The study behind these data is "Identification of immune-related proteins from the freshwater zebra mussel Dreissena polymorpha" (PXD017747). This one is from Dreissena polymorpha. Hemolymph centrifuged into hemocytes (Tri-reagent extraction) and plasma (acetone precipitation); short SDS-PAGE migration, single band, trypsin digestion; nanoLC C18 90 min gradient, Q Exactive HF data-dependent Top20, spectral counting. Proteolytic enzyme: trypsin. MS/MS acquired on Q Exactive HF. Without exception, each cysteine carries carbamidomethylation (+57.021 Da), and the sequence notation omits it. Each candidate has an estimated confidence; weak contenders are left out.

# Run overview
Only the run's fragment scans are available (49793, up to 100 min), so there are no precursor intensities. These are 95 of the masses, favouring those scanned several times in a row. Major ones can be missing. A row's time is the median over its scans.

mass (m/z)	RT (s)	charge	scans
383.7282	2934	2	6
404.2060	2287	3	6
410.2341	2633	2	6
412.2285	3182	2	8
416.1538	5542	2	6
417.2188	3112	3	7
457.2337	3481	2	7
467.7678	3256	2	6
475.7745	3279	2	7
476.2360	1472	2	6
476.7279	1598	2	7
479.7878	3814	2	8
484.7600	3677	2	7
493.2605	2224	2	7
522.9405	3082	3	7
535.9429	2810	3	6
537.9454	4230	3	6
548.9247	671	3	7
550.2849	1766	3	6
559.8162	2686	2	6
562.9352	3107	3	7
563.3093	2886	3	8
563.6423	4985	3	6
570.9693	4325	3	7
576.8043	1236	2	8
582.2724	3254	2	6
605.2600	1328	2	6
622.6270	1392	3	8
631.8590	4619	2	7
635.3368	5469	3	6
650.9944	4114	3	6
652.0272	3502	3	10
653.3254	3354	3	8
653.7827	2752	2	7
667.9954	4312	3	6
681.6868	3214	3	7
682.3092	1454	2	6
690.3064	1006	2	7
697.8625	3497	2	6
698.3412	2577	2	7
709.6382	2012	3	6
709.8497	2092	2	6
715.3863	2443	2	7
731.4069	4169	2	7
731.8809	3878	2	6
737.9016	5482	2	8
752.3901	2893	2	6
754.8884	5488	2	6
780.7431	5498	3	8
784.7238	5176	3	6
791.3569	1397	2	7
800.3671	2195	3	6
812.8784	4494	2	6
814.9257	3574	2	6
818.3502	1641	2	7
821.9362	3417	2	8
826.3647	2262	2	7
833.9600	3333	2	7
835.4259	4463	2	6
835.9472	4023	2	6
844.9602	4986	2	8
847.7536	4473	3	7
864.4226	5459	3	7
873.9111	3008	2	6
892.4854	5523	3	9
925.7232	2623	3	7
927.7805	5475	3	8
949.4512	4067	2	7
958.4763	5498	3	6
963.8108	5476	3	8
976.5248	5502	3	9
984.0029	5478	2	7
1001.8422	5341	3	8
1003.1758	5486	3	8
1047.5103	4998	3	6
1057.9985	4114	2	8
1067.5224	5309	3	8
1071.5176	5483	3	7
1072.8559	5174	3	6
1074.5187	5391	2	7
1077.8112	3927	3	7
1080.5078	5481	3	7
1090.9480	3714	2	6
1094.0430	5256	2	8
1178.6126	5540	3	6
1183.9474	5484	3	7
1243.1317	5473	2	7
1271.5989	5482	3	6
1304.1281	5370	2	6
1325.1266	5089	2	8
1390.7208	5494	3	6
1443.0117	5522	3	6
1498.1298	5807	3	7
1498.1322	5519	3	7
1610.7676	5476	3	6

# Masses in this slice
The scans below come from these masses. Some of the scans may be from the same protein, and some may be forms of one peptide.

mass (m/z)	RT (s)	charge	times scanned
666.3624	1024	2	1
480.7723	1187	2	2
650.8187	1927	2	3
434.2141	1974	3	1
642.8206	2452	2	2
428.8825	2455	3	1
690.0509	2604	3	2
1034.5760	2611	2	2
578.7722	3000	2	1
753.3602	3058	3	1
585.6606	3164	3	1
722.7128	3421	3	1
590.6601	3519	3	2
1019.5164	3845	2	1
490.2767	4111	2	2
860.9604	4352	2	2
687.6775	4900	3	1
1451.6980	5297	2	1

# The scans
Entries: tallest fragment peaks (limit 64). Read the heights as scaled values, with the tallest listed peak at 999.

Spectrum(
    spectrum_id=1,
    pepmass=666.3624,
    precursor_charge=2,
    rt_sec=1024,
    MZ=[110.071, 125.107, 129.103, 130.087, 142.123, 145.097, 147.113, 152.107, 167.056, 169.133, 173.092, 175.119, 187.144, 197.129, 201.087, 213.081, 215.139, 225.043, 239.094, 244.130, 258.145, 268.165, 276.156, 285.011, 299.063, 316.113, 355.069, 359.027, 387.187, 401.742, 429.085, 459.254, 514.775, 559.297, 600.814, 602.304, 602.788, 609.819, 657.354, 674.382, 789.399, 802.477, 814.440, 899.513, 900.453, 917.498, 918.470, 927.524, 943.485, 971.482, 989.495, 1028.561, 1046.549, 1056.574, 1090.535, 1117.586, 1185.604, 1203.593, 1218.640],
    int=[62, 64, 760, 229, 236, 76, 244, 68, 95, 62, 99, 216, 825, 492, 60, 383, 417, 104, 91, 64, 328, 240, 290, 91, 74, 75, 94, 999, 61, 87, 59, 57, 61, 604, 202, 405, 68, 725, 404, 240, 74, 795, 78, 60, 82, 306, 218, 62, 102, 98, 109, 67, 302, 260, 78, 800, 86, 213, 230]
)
Proposed peptide: LTAEDKRIEEK
Reliability: 99%
Protein: C1q domain-containing protein (DPMN_099130, A0A9D4LEB7)
Assigned peaks: 129.103 [y1-H2O] | 130.087 [y1-NH3] | 145.097 [int TA-CO] | 147.113 [y1] | 173.092 [int TA] | 187.144 [a2] | 197.129 [b2-H2O] | 201.087 [int AE] | 215.139 [b2] | 244.130 [int DK] | 258.145 [y2-H2O] | 268.165 [b3-H2O] | 276.156 [y2] | 316.113 [int AED] | 387.187 [y3-H2O] | 401.742 [y6(2+)] | 459.254 [y7(2+)] | 514.775 [y8-H2O(2+)] | 559.297 [y9(2+)] | 600.814 [y10-H2O(2+)] | 609.819 [y10(2+)] | 657.354 [parent-H2O(2+)] | 674.382 [y5] | 802.477 [y6] | 814.440 [b7] | 917.498 [y7] | 927.524 [b8] | 1046.549 [y8] | 1056.574 [b9] | 1117.586 [y9] | 1185.604 [b10] | 1218.640 [y10]

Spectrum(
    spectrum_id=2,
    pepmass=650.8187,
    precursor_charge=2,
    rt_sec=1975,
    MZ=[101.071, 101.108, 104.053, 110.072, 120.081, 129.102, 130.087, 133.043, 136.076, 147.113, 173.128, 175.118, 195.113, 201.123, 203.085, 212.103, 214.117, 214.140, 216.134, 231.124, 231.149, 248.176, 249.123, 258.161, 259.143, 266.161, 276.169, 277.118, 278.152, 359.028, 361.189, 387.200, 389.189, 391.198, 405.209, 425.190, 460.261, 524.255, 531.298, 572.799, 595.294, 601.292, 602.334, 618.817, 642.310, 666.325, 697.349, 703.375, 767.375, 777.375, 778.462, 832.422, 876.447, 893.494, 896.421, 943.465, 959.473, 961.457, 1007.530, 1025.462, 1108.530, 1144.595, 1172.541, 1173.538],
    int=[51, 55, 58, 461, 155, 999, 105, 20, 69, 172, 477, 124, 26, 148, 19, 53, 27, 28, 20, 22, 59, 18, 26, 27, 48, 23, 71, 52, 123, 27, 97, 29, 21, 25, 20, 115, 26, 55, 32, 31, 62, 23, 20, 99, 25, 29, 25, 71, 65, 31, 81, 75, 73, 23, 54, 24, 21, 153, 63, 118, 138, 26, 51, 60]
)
Proposed peptide: KFEETAAVM(+15.99)MK
Reliability: 95%
Protein: MIB/HERC2 domain-containing protein (DPMN_061406, A0A9D4C7D6)
Assigned peaks: 101.108 [a1] | 104.053 [Imm-M] | 120.081 [Imm-F] | 129.102 [y1-H2O] | 130.087 [y1-NH3] | 147.113 [y1] | 248.176 [a2] | 258.161 [b2-H2O] | 259.143 [b2-NH3] | 276.169 [b2] | 278.152 [y2] | 361.189 [y3-CH4SO] | 387.200 [b3-H2O] | 389.189 [b7(2+)] | 405.209 [b3] | 425.190 [y3] | 524.255 [y4] | 531.298 [y5-CH4SO] | 595.294 [y5] | 602.334 [y6-CH4SO] | 618.817 [parent-CH4SO(2+)] | 642.310 [parent-NH3(2+)] | 666.325 [y6] | 703.375 [y7-CH4SO] | 767.375 [y7] | 777.375 [b7] | 832.422 [y8-CH4SO] | 876.447 [b8] | 896.421 [y8] | 961.457 [y9-CH4SO] | 1025.462 [y9] | 1108.530 [y10-CH4SO] | 1172.541 [y10] | 1173.538 [y10 13C]
Probably co-isolated: TVELDTFHNDKPIQHR, charge 3, m/z 650.67; its peaks: 175.118 [y1] | 201.123 [b2] | 778.462 [y6] | 893.494 [y7] | 1007.530 [y8] | 1144.595 [y9]

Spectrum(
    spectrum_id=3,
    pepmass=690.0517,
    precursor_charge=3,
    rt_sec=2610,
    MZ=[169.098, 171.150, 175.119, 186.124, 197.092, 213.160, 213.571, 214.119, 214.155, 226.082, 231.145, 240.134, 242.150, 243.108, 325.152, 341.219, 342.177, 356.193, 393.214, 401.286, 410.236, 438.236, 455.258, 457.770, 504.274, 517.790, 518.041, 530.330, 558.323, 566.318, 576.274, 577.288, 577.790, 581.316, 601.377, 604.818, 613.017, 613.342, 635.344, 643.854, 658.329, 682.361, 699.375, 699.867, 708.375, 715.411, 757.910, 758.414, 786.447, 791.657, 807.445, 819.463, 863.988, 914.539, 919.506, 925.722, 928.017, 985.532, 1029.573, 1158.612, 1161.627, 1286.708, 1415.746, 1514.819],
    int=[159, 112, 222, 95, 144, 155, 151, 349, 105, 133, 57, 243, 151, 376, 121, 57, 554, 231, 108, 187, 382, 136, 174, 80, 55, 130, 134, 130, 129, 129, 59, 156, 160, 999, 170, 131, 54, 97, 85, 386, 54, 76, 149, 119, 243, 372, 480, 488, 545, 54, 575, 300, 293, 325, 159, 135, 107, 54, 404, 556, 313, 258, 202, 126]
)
Proposed peptide: VNQLVVEKEDKANAELLR
Reliability: 99%
Protein: MIB/HERC2 domain-containing protein (DPMN_061406, A0A9D4C7D6)
Assigned peaks: 175.119 [y1] | 186.124 [a2] | 197.092 [b2-NH3] | 213.160 [int LV] | 214.119 [b2] | 214.155 [int QL-CO] | 242.150 [int QL] | 243.108 [int NQ] | 325.152 [b3-NH3] | 341.219 [int QLV] | 342.177 [b3] | 356.193 [int NQL] | 401.286 [y3] | 438.236 [b4-NH3] | 455.258 [b4] | 457.770 [y8(2+)] | 530.330 [y4] | 635.344 [y11-NH3(2+)] | 643.854 [y11(2+)] | 699.375 [y12-H2O(2+)] | 699.867 [y12-NH3(2+)] | 708.375 [y12(2+)] | 715.411 [y6] | 757.910 [y13(2+)] | 758.414 [y13(2+) 13C] | 786.447 [y7] | 807.445 [y14(2+)] | 863.988 [y15(2+)] | 914.539 [y8] | 919.506 [y16-NH3(2+)] | 928.017 [y16(2+)] | 1029.573 [y9] | 1158.612 [y10] | 1286.708 [y11] | 1415.746 [y12] | 1514.819 [y13]

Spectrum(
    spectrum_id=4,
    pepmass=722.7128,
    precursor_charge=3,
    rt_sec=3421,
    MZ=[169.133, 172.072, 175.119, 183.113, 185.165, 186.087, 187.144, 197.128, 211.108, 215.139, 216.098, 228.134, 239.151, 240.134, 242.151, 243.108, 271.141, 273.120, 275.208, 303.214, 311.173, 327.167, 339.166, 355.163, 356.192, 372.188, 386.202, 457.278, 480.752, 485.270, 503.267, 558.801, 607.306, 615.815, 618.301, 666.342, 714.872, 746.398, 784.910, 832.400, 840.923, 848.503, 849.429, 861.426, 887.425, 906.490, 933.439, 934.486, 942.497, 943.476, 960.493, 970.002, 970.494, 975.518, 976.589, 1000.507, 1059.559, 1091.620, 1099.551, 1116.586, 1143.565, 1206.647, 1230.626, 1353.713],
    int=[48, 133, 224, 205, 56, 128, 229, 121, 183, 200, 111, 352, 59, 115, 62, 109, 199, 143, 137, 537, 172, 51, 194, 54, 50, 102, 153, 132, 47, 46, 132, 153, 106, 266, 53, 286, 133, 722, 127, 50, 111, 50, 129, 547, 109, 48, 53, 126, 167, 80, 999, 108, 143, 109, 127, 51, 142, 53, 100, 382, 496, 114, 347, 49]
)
Proposed peptide: LNAGIETNFDDKFNALQKK
Reliability: 99%
Protein: MIB/HERC2 domain-containing protein (DPMN_061406, A0A9D4C7D6)
Assigned peaks: 211.108 [b2-NH3] | 228.134 [b2] | 242.151 [int AGI] | 243.108 [int NAG] | 275.208 [y2] | 339.166 [b4-NH3] | 356.192 [b4] | 784.910 [y13(2+)] | 840.923 [y14-NH3(2+)] | 848.503 [y7] | 849.429 [y14(2+)] | 934.486 [y16(2+)] | 960.493 [b9] | 970.002 [y17(2+)] | 976.589 [y8] | 1091.620 [y9] | 1206.647 [y10] | 1353.713 [y11]

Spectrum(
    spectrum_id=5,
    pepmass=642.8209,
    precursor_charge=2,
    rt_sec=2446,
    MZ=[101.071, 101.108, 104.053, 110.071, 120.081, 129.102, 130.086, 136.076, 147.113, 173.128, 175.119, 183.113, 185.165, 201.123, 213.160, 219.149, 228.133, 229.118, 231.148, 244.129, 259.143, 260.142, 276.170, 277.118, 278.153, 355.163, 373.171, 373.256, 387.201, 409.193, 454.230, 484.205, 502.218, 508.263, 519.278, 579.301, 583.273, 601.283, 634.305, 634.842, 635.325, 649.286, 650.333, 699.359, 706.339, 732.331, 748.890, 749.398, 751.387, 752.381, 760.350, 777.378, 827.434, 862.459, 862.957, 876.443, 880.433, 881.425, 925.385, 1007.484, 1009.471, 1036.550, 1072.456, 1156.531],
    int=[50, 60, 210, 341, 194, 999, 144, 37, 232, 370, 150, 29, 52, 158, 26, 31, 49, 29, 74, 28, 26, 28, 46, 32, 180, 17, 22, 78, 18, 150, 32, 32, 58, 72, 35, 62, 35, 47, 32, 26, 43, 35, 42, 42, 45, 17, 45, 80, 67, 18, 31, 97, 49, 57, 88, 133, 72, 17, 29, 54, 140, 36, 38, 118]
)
Relative to scan 2, this peptide measures about 16.00 Da lighter. Shared peaks include scan 2's b2, b7, b8, y1 and y2. Moved by the same mass: that scan's y3 to 409.193, y4 to 508.263, y5 to 579.301, y6 to 650.333, y7 to 751.387.
Proposed peptide: KFEETAAVMMK
Reliability: 99%
Protein: MIB/HERC2 domain-containing protein (DPMN_061406, A0A9D4C7D6)
Assigned peaks: 101.108 [a1] | 104.053 [Imm-M] | 120.081 [Imm-F] | 129.102 [y1-H2O] | 130.086 [y1-NH3] | 147.113 [y1] | 244.129 [int TAA] | 259.143 [b2-NH3] | 260.142 [y2-H2O] | 276.170 [b2] | 278.153 [y2] | 373.171 [int ETAA] | 387.201 [b3-H2O] | 409.193 [y3] | 508.263 [y4] | 579.301 [y5] | 634.305 [parent-NH3(2+)] | 650.333 [y6] | 706.339 [b6] | 751.387 [y7] | 760.350 [b7-NH3] | 777.378 [b7] | 876.443 [b8] | 880.433 [y8] | 1007.484 [b9] | 1009.471 [y9] | 1156.531 [y10]

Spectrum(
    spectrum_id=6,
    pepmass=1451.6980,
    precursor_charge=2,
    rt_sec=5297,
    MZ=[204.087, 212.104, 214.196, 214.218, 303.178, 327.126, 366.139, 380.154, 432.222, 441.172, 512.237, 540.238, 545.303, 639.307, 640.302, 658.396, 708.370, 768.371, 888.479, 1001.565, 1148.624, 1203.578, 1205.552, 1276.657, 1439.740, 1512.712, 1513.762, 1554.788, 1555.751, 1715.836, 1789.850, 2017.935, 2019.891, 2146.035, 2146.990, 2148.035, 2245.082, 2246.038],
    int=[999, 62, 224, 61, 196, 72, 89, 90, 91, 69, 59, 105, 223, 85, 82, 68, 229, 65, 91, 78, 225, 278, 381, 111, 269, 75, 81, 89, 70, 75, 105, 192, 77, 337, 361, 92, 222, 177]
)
Proposed peptide: VNDQTVVGAGGDYADYQFLTEIIEQR selected as M+1
Reliability: 90%
Protein: Proteasome subunit beta (DPMN_066479, A0A9D3YU37)
Assigned peaks: 303.178 [y2] | 432.222 [y3] | 540.238 [b5-H2O] | 545.303 [y4] | 639.307 [b6-H2O] | 640.302 [b6-NH3] | 658.396 [y5] | 888.479 [y7] | 1001.565 [y8] | 1148.624 [y9] | 1439.740 [y11] | 1554.788 [y12] | 2017.935 [y17] | 2146.035 [y19] | 2245.082 [y20]

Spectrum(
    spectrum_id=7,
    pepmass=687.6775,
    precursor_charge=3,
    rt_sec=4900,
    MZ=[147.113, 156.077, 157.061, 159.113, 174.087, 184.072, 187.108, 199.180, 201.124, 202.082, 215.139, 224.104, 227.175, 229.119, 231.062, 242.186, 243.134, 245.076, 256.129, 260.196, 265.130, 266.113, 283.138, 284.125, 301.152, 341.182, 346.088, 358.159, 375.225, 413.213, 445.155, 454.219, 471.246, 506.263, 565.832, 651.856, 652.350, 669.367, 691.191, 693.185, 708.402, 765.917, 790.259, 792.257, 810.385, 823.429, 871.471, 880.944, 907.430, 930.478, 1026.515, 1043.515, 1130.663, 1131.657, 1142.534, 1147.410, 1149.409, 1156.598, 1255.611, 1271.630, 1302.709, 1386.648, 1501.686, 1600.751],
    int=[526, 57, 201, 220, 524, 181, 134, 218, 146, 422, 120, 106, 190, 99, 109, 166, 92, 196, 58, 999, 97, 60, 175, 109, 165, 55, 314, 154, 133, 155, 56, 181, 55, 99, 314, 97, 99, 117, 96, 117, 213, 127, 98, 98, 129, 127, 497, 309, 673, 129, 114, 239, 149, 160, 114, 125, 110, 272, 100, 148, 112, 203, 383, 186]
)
Proposed peptide: NSVDDDIGDIRLEIMDLK
Reliability: 99%
Protein: a variant or close relative of MIB/HERC2 domain-containing protein (DPMN_061406, A0A9D4C7D6)
Assigned peaks: 147.113 [y1] | 159.113 [int SV-CO] | 174.087 [a2] | 184.072 [b2-H2O] | 187.108 [int SV] | 201.124 [int DI-CO] | 202.082 [b2] | 215.139 [int LE-CO] | 229.119 [int DI] | 231.062 [int DD] | 242.186 [y2-H2O] | 243.134 [int LE] | 260.196 [y2] | 283.138 [b3-H2O] | 284.125 [b3-NH3] | 301.152 [b3] | 346.088 [int DDD] | 375.225 [y3] | 445.155 [int VDDD] | 506.263 [y4] | 565.832 [y9(2+)] | 651.856 [y11(2+)] | 708.402 [y12(2+)] | 765.917 [y13(2+)] | 823.429 [y14(2+)] | 880.944 [y15(2+)] | 930.478 [y16(2+)] | 1130.663 [y9] | 1131.657 [y9 13C] | 1302.709 [y11]

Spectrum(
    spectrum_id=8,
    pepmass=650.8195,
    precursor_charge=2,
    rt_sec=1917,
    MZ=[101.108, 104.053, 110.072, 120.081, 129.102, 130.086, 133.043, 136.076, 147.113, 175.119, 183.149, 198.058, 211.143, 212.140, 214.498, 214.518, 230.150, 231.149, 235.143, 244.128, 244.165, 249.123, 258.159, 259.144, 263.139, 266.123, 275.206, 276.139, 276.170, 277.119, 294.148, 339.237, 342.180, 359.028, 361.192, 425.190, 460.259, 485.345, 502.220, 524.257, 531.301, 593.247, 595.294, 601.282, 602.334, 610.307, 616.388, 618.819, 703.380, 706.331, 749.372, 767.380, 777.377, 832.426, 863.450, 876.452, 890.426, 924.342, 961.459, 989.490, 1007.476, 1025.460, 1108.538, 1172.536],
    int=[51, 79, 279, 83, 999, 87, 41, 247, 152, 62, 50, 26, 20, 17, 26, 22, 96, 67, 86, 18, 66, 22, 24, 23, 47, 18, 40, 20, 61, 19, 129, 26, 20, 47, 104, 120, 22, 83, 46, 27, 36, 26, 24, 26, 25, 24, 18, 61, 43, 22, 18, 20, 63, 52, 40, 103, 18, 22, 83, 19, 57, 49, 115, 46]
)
The same precursor as scan 2. A modification may sit on another residue here, which would move the fragments between the two sites. Recurring here: scan 2's b8, y1, y3, y4, y5, y7, y9 and y10.
Proposed peptide: KFEETAAVMM(+15.99)K
Reliability: 99%
Protein: MIB/HERC2 domain-containing protein (DPMN_061406, A0A9D4C7D6)
Assigned peaks: 101.108 [a1] | 104.053 [Imm-M] | 120.081 [Imm-F] | 129.102 [y1-H2O] | 130.086 [y1-NH3] | 147.113 [y1] | 230.150 [y2-CH4SO] | 244.128 [int TAA] | 258.159 [b2-H2O] | 259.144 [b2-NH3] | 276.139 [y2-H2O] | 276.170 [b2] | 277.119 [y2-NH3] | 294.148 [y2] | 361.192 [y3-CH4SO] | 425.190 [y3] | 460.259 [y4-CH4SO] | 524.257 [y4] | 595.294 [y5] | 602.334 [y6-CH4SO] | 618.819 [parent-CH4SO(2+)] | 703.380 [y7-CH4SO] | 749.372 [y7-H2O] | 767.380 [y7] | 777.377 [b7] | 832.426 [y8-CH4SO] | 876.452 [b8] | 1007.476 [b9] | 1025.460 [y9] | 1108.538 [y10-CH4SO] | 1172.536 [y10]

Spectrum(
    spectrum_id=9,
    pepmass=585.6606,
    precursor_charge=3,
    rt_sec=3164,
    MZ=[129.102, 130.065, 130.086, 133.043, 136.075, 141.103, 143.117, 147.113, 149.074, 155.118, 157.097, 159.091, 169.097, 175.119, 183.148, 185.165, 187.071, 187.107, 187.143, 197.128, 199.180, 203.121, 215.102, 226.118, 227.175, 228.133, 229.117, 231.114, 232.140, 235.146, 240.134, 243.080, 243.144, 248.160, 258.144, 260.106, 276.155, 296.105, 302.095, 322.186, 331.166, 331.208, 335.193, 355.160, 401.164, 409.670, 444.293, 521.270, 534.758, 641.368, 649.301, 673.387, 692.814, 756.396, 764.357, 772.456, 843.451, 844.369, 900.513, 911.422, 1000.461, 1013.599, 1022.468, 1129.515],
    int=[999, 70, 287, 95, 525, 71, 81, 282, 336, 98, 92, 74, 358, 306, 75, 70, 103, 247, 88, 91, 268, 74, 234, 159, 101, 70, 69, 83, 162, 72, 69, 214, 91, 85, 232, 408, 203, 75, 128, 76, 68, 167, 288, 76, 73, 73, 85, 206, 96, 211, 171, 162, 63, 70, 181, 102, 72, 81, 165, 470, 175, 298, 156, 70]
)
Proposed peptide: VDGEVNKLQVNALVEK
Reliability: 99%
Protein: MIB/HERC2 domain-containing protein (DPMN_061406, A0A9D4C7D6)
Assigned peaks: 129.102 [y1-H2O] | 130.086 [y1-NH3] | 147.113 [y1] | 187.107 [a2] | 215.102 [b2] | 258.144 [y2-H2O] | 276.155 [y2] | 302.095 [int DGE] | 401.164 [b4] | 673.387 [y6] | 772.456 [y7] | 900.513 [y8] | 1013.599 [y9]

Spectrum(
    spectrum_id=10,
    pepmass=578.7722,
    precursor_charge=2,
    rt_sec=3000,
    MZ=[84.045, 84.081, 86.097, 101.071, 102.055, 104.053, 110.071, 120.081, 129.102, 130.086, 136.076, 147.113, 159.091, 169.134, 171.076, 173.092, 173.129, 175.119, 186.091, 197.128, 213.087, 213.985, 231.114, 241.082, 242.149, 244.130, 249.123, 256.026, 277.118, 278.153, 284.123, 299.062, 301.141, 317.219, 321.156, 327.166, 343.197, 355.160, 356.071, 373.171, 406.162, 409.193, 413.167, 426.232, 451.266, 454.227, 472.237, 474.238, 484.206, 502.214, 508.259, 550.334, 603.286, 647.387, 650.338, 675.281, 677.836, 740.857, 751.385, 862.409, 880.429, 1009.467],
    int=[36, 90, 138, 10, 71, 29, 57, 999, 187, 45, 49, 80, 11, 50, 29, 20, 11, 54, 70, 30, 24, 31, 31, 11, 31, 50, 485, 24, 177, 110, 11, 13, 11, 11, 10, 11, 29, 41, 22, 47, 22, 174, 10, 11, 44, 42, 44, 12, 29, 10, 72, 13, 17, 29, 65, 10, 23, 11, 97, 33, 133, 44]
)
Against scan 5, the neutral mass is about 128.10 Da lighter. Shared peaks include scan 5's y1, y2, y3, y4, y6, y7, y8 and y9.
Proposed peptide: FEETAAVMMK
Reliability: 99%
Protein: MIB/HERC2 domain-containing protein (DPMN_061406, A0A9D4C7D6)
Assigned peaks: 84.045 [Imm-E-H2O] | 84.081 [Imm-K-NH3] | 102.055 [Imm-E] | 104.053 [Imm-M] | 120.081 [Imm-F] | 129.102 [y1-H2O] | 130.086 [y1-NH3] | 147.113 [y1] | 173.092 [int TA] | 231.114 [int VM] | 242.149 [int AAV] | 244.130 [int TAA] | 249.123 [a2] | 277.118 [b2] | 278.153 [y2] | 343.197 [int TAAV] | 373.171 [int ETAA] | 406.162 [b3] | 409.193 [y3] | 508.259 [y4] | 650.338 [y6] | 751.385 [y7] | 862.409 [y8-H2O] | 880.429 [y8] | 1009.467 [y9]

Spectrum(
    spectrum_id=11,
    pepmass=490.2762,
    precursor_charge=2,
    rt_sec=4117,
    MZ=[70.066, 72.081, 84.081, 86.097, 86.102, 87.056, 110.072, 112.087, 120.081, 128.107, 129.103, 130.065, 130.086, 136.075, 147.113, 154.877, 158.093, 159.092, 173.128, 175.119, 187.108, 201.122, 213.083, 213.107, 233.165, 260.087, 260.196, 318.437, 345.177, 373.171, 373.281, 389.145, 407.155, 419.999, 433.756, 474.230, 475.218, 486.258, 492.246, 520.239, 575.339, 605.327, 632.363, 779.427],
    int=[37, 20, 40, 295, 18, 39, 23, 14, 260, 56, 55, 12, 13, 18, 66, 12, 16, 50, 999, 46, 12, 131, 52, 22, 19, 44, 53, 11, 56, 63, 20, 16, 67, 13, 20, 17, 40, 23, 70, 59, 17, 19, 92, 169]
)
Proposed peptide: SIFGSDLIK
Reliability: 95%
Protein: a variant or close relative of MIB/HERC2 domain-containing protein (DPMN_061406, A0A9D4C7D6)
Assigned peaks: 84.081 [Imm-K-NH3] | 86.097 [Imm-L/I] | 120.081 [Imm-F] | 129.103 [y1-H2O] | 130.086 [y1-NH3] | 147.113 [y1] | 173.128 [a2] | 201.122 [b2] | 260.087 [int GSD] | 260.196 [y2] | 373.171 [int GSDL] | 373.281 [y3] | 407.155 [int FGSD] | 474.230 [b5-H2O] | 492.246 [b5] | 575.339 [y5] | 632.363 [y6] | 779.427 [y7]

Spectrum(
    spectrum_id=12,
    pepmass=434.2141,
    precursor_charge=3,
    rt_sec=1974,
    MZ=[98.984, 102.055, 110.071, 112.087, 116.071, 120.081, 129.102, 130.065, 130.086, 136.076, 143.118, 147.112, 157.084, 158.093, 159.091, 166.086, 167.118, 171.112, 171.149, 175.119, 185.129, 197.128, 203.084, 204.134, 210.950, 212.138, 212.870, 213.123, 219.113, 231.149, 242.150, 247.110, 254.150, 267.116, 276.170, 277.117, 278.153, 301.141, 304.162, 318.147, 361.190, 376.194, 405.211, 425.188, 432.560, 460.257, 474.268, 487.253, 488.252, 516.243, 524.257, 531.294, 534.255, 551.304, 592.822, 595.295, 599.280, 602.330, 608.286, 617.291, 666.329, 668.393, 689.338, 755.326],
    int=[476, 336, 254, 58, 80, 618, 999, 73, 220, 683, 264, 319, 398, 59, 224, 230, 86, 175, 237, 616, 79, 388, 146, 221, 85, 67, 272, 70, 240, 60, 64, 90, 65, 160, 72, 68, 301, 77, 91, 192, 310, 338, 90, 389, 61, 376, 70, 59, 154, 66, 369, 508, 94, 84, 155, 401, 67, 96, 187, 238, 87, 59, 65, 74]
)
Same neutral mass as scan 2, in a different charge state and at about the same time. Recurring here: that scan's b2, b3, y1, y2, y3, y4, y5 and y6.
Proposed peptide: KFEETAAVM(+15.99)MK
Reliability: 90%
Close rivals: KFEETAAVMM(+15.99)K [5%]
The site of the modification is ambiguous.
Protein: MIB/HERC2 domain-containing protein (DPMN_061406, A0A9D4C7D6)
Assigned peaks, taking the likeliest candidate: 102.055 [Imm-E] | 120.081 [Imm-F] | 129.102 [y1-H2O] | 130.086 [y1-NH3] | 147.112 [y1] | 242.150 [int AAV] | 276.170 [b2] | 278.153 [y2] | 318.147 [int AVM(+15.99)] | 361.190 [y3-CH4SO] | 405.211 [b3] | 425.188 [y3] | 460.257 [y4-CH4SO] | 516.243 [b4-H2O] | 524.257 [y4] | 531.294 [y5-CH4SO] | 534.255 [b4] | 595.295 [y5] | 602.330 [y6-CH4SO] | 617.291 [b5-H2O] | 666.329 [y6]

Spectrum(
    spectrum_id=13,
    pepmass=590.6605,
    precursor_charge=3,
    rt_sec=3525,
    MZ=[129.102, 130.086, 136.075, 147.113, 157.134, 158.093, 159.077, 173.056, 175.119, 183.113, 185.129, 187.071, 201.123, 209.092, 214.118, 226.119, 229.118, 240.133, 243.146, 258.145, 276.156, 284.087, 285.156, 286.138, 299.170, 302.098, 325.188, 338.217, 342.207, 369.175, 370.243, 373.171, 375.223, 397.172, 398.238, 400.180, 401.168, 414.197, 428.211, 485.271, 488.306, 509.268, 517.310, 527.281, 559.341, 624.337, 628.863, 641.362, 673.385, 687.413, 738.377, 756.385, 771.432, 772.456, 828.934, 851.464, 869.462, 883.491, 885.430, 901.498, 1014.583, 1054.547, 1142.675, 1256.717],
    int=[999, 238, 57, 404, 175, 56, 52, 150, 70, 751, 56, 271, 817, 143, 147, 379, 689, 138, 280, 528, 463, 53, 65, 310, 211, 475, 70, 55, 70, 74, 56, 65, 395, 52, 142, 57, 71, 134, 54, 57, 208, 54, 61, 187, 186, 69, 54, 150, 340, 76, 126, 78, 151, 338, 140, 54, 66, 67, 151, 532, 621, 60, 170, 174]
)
Proposed peptide: LDGEVNKLEVNALVEK
Reliability: 99%
Protein: MIB/HERC2 domain-containing protein (DPMN_061406, A0A9D4C7D6)
Assigned peaks: 129.102 [y1-H2O] | 130.086 [y1-NH3] | 147.113 [y1] | 157.134 [int AL-CO] | 159.077 [int GE-CO] | 173.056 [int DG] | 185.129 [int AL] | 187.071 [int GE] | 201.123 [a2] | 214.118 [int VN] | 229.118 [b2] | 243.146 [int NK] | 258.145 [a3] | 276.156 [y2] | 284.087 [int DGE-H2O] | 285.156 [int VNA] | 286.138 [b3] | 299.170 [int NAL] | 302.098 [int DGE] | 375.223 [y3] | 397.172 [b4-H2O] | 398.238 [int VNAL] | 400.180 [int GEVN] | 401.168 [int DGEV] | 414.197 [int EVNA] | 485.271 [int NKLE] | 488.306 [y4] | 559.341 [y5] | 628.863 [y11(2+)] | 673.385 [y6] | 738.377 [b7-H2O] | 756.385 [b7] | 771.432 [y14(2+)] | 772.456 [y7] | 828.934 [y15(2+)] | 851.464 [b8-H2O] | 869.462 [b8] | 883.491 [y8-H2O] | 901.498 [y8] | 1014.583 [y9] | 1142.675 [y10] | 1256.717 [y11]

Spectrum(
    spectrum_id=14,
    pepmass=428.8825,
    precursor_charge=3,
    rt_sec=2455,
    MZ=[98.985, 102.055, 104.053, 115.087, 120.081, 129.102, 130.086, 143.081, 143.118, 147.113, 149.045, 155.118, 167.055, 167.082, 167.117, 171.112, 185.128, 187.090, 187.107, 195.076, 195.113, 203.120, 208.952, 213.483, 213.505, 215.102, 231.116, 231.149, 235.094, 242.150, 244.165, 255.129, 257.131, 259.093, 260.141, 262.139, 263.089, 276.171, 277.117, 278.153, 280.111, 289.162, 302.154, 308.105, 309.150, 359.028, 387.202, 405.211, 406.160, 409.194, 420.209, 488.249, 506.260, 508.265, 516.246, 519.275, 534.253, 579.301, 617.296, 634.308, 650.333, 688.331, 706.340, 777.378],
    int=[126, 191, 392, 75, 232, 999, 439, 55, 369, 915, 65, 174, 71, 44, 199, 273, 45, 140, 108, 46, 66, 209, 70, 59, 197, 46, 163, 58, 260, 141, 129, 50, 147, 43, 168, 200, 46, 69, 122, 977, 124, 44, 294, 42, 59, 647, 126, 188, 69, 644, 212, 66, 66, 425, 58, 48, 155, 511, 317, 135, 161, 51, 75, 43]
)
The same neutral mass as scan 5, in a different charge state and at about the same time. Shared peaks include scan 5's b6, b7, y1, y2, y3, y4, y5 and y6.
Proposed peptide: KFEETAAVMMK
Reliability: 99%
Protein: MIB/HERC2 domain-containing protein (DPMN_061406, A0A9D4C7D6)
Assigned peaks: 102.055 [Imm-E] | 104.053 [Imm-M] | 115.087 [int AA-CO] | 120.081 [Imm-F] | 129.102 [y1-H2O] | 130.086 [y1-NH3] | 143.081 [int AA] | 143.118 [int AV-CO] | 147.113 [y1] | 171.112 [int AV] | 203.120 [int VM-CO] | 231.116 [int VM] | 235.094 [int MM-CO] | 242.150 [int AAV] | 259.093 [int EE] | 260.141 [y2-H2O] | 263.089 [int MM] | 276.171 [b2] | 277.117 [int FE] | 278.153 [y2] | 302.154 [int AVM] | 309.150 [b5-H2O(2+)] | 387.202 [b3-H2O] | 405.211 [b3] | 406.160 [int FEE] | 409.194 [y3] | 506.260 [a4] | 508.265 [y4] | 516.246 [b4-H2O] | 534.253 [b4] | 579.301 [y5] | 617.296 [b5-H2O] | 650.333 [y6] | 688.331 [b6-H2O] | 706.340 [b6] | 777.378 [b7]

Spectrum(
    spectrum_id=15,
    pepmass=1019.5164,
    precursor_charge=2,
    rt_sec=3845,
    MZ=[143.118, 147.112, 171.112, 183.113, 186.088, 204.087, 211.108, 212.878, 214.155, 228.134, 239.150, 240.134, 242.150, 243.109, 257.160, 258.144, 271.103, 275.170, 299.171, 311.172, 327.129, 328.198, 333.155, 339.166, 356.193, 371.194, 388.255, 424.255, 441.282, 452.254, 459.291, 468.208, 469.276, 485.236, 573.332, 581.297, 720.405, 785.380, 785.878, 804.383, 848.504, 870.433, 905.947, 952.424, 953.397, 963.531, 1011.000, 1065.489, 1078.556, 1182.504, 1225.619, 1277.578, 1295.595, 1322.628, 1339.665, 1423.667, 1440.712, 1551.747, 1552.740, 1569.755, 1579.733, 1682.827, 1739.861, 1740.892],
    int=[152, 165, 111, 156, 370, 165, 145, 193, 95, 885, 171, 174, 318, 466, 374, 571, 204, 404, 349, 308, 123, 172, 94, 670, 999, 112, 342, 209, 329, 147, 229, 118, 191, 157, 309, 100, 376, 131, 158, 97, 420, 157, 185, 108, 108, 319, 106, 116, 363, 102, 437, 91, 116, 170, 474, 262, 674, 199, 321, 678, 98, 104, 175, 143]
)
Relative to scan 4, the neutral mass is about 128.10 Da lighter. The peaks in common include scan 4's b2 and b4. Moved by the same mass: scan 4's y2 to 147.112 (y1 here), y7 to 720.405 (y6 here), y8 to 848.504 (y7 here), y9 to 963.531 (y8 here), y10 to 1078.556 (y9 here).
Proposed peptide: LNAGIETNFDDKFNALQK
Reliability: 99%
Protein: MIB/HERC2 domain-containing protein (DPMN_061406, A0A9D4C7D6)
Assigned peaks: 143.118 [int GI-CO] | 147.112 [y1] | 171.112 [int GI] | 186.088 [int NA] | 211.108 [b2-NH3] | 214.155 [int LQ-CO] | 228.134 [b2] | 242.150 [int LQ] | 243.109 [int NAG] | 257.160 [y2-H2O] | 258.144 [y2-NH3] | 275.170 [y2] | 299.171 [b3] | 328.198 [a4] | 333.155 [int FNA] | 339.166 [b4-NH3] | 356.193 [b4] | 371.194 [int AGIE] | 388.255 [y3] | 441.282 [y4-H2O] | 452.254 [b5-NH3] | 459.291 [y4] | 469.276 [b5] | 573.332 [y5] | 581.297 [b6-NH3] | 720.405 [y6] | 785.380 [y13(2+)] | 785.878 [y13(2+) 13C] | 848.504 [y7] | 870.433 [y15(2+)] | 905.947 [y16(2+)] | 963.531 [y8] | 1011.000 [parent-NH3(2+)] | 1078.556 [y9] | 1225.619 [y10] | 1322.628 [y11-NH3] | 1339.665 [y11] | 1440.712 [y12] | 1551.747 [y13-H2O] | 1552.740 [y13-NH3] | 1569.755 [y13] | 1579.733 [b14] | 1682.827 [y14] | 1739.861 [y15]

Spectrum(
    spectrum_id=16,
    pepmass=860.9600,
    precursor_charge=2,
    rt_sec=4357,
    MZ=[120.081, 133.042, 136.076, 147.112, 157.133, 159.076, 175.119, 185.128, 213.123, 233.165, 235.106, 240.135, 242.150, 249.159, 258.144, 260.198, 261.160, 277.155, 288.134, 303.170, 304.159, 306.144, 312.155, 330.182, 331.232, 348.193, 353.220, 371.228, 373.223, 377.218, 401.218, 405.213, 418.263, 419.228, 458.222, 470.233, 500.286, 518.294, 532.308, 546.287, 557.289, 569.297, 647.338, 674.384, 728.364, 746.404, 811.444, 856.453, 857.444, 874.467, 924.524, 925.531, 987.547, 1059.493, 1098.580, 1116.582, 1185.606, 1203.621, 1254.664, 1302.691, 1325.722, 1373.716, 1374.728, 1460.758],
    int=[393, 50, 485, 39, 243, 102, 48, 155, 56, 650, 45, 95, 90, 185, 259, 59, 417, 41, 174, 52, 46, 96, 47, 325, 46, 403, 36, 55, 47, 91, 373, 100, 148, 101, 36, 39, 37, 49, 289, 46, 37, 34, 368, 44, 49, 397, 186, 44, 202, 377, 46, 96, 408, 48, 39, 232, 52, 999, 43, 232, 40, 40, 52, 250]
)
Proposed peptide: LFSAVSEIQVDNSALK
Reliability: 99%
Protein: MIB/HERC2 domain-containing protein (DPMN_061406, A0A9D4C7D6)
Assigned peaks: 120.081 [Imm-F] | 147.112 [y1] | 159.076 [int SA] | 233.165 [a2] | 235.106 [int FS] | 240.135 [int SAV-H2O] | 242.150 [int IQ] | 258.144 [int SAV] | 260.198 [y2] | 261.160 [b2] | 288.134 [int FSA-H2O] | 306.144 [int FSA] | 330.182 [b3-H2O] | 331.232 [y3] | 348.193 [b3] | 401.218 [b4-H2O] | 405.213 [int FSAV] | 418.263 [y4] | 419.228 [b4] | 458.222 [int SEIQ] | 500.286 [b5-H2O] | 518.294 [b5] | 532.308 [y5] | 647.338 [y6] | 746.404 [y7] | 856.453 [y8-H2O] | 857.444 [y8-NH3] | 874.467 [y8] | 987.547 [y9] | 1098.580 [y10-H2O] | 1116.582 [y10] | 1185.606 [y11-H2O] | 1203.621 [y11] | 1302.691 [y12] | 1373.716 [y13] | 1374.728 [y13 13C] | 1460.758 [y14]
Probably co-isolated: AIYICDGSQDEATEVIHKLEER, charge 3, m/z 859.42; its peaks: 175.119 [y1] | 185.128 [b2] | 304.159 [y2] | 546.287 [y4] | 674.384 [y5] | 811.444 [y6] | 924.524 [y7]

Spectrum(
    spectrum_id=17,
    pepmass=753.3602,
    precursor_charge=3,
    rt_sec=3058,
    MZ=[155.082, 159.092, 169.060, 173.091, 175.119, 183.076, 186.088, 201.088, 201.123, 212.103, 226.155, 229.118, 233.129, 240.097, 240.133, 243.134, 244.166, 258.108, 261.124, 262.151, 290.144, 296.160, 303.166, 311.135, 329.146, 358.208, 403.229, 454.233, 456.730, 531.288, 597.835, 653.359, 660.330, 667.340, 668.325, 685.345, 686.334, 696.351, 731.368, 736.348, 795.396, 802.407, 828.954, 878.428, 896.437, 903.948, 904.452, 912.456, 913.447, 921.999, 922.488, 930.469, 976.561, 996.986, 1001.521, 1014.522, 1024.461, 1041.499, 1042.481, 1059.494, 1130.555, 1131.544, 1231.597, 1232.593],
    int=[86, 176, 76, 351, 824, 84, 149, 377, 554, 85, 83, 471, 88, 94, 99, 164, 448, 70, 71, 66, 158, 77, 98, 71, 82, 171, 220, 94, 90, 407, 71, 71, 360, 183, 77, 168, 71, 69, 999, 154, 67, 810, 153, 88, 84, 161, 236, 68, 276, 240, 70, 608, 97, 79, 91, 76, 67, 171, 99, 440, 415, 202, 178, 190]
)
Proposed peptide: EALEKNPNMTAEQAAEQLDR
Reliability: 99%
Protein: Proteasome subunit beta (DPMN_066479, A0A9D3YU37)
Assigned peaks: 173.091 [a2] | 175.119 [y1] | 183.076 [b2-H2O] | 201.088 [b2] | 201.123 [int LD-CO] | 212.103 [int NP] | 229.118 [int LD] | 240.097 [int EQ-H2O] | 243.134 [int LE] | 258.108 [int EQ] | 290.144 [y2] | 296.160 [b3-H2O] | 311.135 [int AEQ-H2O] | 329.146 [int AEQ] | 403.229 [y3] | 456.730 [y8-H2O(2+)] | 531.288 [y4] | 660.330 [y5] | 667.340 [b6-H2O] | 668.325 [b6-NH3] | 685.345 [b6] | 731.368 [y6] | 802.407 [y7] | 878.428 [b8-H2O] | 896.437 [b8] | 912.456 [y8-H2O] | 913.447 [y8-NH3] | 930.469 [y8] | 1041.499 [y9-H2O] | 1042.481 [b19(2+)] | 1059.494 [y9] | 1130.555 [y10] | 1231.597 [y11] | 1232.593 [y11 13C]

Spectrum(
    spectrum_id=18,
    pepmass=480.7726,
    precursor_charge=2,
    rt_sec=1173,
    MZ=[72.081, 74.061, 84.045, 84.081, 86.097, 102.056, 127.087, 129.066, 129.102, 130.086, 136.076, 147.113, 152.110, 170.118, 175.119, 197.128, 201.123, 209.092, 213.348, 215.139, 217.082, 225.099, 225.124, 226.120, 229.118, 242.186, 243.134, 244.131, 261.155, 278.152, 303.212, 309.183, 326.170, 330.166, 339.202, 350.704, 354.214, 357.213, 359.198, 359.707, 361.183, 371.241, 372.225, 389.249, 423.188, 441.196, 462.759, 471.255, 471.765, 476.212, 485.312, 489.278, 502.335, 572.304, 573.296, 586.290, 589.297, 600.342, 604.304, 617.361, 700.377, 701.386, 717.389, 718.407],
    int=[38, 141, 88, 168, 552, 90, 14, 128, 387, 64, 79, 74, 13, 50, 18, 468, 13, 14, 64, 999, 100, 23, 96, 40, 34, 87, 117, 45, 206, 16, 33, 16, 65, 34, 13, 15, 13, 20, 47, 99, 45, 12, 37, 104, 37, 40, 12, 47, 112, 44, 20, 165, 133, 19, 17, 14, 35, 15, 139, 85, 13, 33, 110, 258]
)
Proposed peptide: EITDLKNK
Reliability: 99%
Protein: MIB/HERC2 domain-containing protein (DPMN_061406, A0A9D4C7D6)
Assigned peaks: 74.061 [Imm-T] | 84.045 [Imm-E-H2O] | 84.081 [Imm-K-NH3] | 86.097 [Imm-L/I] | 102.056 [a1] | 129.102 [y1-H2O] | 130.086 [y1-NH3] | 147.113 [y1] | 201.123 [int DL-CO] | 215.139 [a2] | 217.082 [int TD] | 225.124 [b2-H2O] | 229.118 [int DL] | 242.186 [int LK] | 243.134 [b2] | 244.131 [y2-NH3] | 261.155 [y2] | 309.183 [y5(2+)] | 326.170 [b3-H2O] | 330.166 [int ITD] | 357.213 [int DLK] | 359.707 [y6(2+)] | 371.241 [y3-H2O] | 372.225 [y3-NH3] | 389.249 [y3] | 441.196 [b4-H2O] | 471.255 [int DLKN] | 471.765 [parent-H2O(2+)] | 485.312 [y4-NH3] | 502.335 [y4] | 600.342 [y5-NH3] | 617.361 [y5] | 700.377 [b6] | 701.386 [y6-NH3] | 718.407 [y6]

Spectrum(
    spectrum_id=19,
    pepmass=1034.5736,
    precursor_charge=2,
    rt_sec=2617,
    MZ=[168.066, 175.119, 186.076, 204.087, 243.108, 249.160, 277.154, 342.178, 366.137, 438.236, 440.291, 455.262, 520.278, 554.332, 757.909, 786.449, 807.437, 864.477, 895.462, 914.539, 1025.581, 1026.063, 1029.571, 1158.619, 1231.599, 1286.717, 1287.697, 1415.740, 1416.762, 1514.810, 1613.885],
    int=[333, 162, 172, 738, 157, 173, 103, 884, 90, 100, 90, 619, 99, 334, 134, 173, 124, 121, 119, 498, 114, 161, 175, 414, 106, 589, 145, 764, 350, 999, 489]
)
Same neutral mass as scan 3, in a different charge state and at about the same time. The peaks in common include that scan's y8, y9, y10, y11, y12, y13, y13(2+) and y14(2+).
Proposed peptide: VNQLVVEKEDKANAELLR
Reliability: 99%
Protein: MIB/HERC2 domain-containing protein (DPMN_061406, A0A9D4C7D6)
Assigned peaks: 175.119 [y1] | 243.108 [int NQ] | 342.178 [b3] | 438.236 [b4-NH3] | 455.262 [b4] | 554.332 [b5] | 757.909 [y13(2+)] | 786.449 [y7] | 807.437 [y14(2+)] | 914.539 [y8] | 1025.581 [parent-H2O(2+)] | 1026.063 [parent-NH3(2+)] | 1029.571 [y9] | 1158.619 [y10] | 1286.717 [y11] | 1415.740 [y12] | 1514.810 [y13] | 1613.885 [y14]

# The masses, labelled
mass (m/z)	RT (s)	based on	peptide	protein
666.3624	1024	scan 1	LTAEDKRIEEK	C1q domain-containing protein (A0A9D4LEB7)
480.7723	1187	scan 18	EITDLKNK	MIB/HERC2 domain-containing protein (A0A9D4C7D6)
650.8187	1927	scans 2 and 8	KFEETAAVMM(+15.99)K	MIB/HERC2 domain-containing protein (A0A9D4C7D6)
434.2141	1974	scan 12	KFEETAAVM(+15.99)MK (site uncertain)	MIB/HERC2 domain-containing protein (A0A9D4C7D6)
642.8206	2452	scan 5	KFEETAAVMMK	MIB/HERC2 domain-containing protein (A0A9D4C7D6)
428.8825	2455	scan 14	KFEETAAVMMK	MIB/HERC2 domain-containing protein (A0A9D4C7D6)
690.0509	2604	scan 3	VNQLVVEKEDKANAELLR	MIB/HERC2 domain-containing protein (A0A9D4C7D6)
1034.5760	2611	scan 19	VNQLVVEKEDKANAELLR	MIB/HERC2 domain-containing protein (A0A9D4C7D6)
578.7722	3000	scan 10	FEETAAVMMK	MIB/HERC2 domain-containing protein (A0A9D4C7D6)
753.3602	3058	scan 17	EALEKNPNMTAEQAAEQLDR	Proteasome subunit beta (A0A9D3YU37)
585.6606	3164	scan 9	VDGEVNKLQVNALVEK	MIB/HERC2 domain-containing protein (A0A9D4C7D6)
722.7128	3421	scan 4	LNAGIETNFDDKFNALQKK	MIB/HERC2 domain-containing protein (A0A9D4C7D6)
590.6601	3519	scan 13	LDGEVNKLEVNALVEK	MIB/HERC2 domain-containing protein (A0A9D4C7D6)
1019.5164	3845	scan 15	LNAGIETNFDDKFNALQK	MIB/HERC2 domain-containing protein (A0A9D4C7D6)
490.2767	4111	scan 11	SIFGSDLIK	a variant or close relative of MIB/HERC2 domain-containing protein (A0A9D4C7D6)
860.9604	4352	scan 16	LFSAVSEIQVDNSALK	MIB/HERC2 domain-containing protein (A0A9D4C7D6)
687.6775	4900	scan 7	NSVDDDIGDIRLEIMDLK	a variant or close relative of MIB/HERC2 domain-containing protein (A0A9D4C7D6)
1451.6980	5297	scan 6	VNDQTVVGAGGDYADYQFLTEIIEQR selected as M+1	Proteasome subunit beta (A0A9D3YU37)

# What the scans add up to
- Scans 2, 3, 4, 5, 7, 8, 9, 10, 11, 12, 13, 14, 15, 16, 18 and 19: 11 peptides of MIB/HERC2 domain-containing protein (DPMN_061406, A0A9D4C7D6) or of its close relatives.
- Scans 6 and 17: 2 peptides of Proteasome subunit beta (DPMN_066479, A0A9D3YU37). These scans cover residues 81-106 and 188-207 of its 255 residues.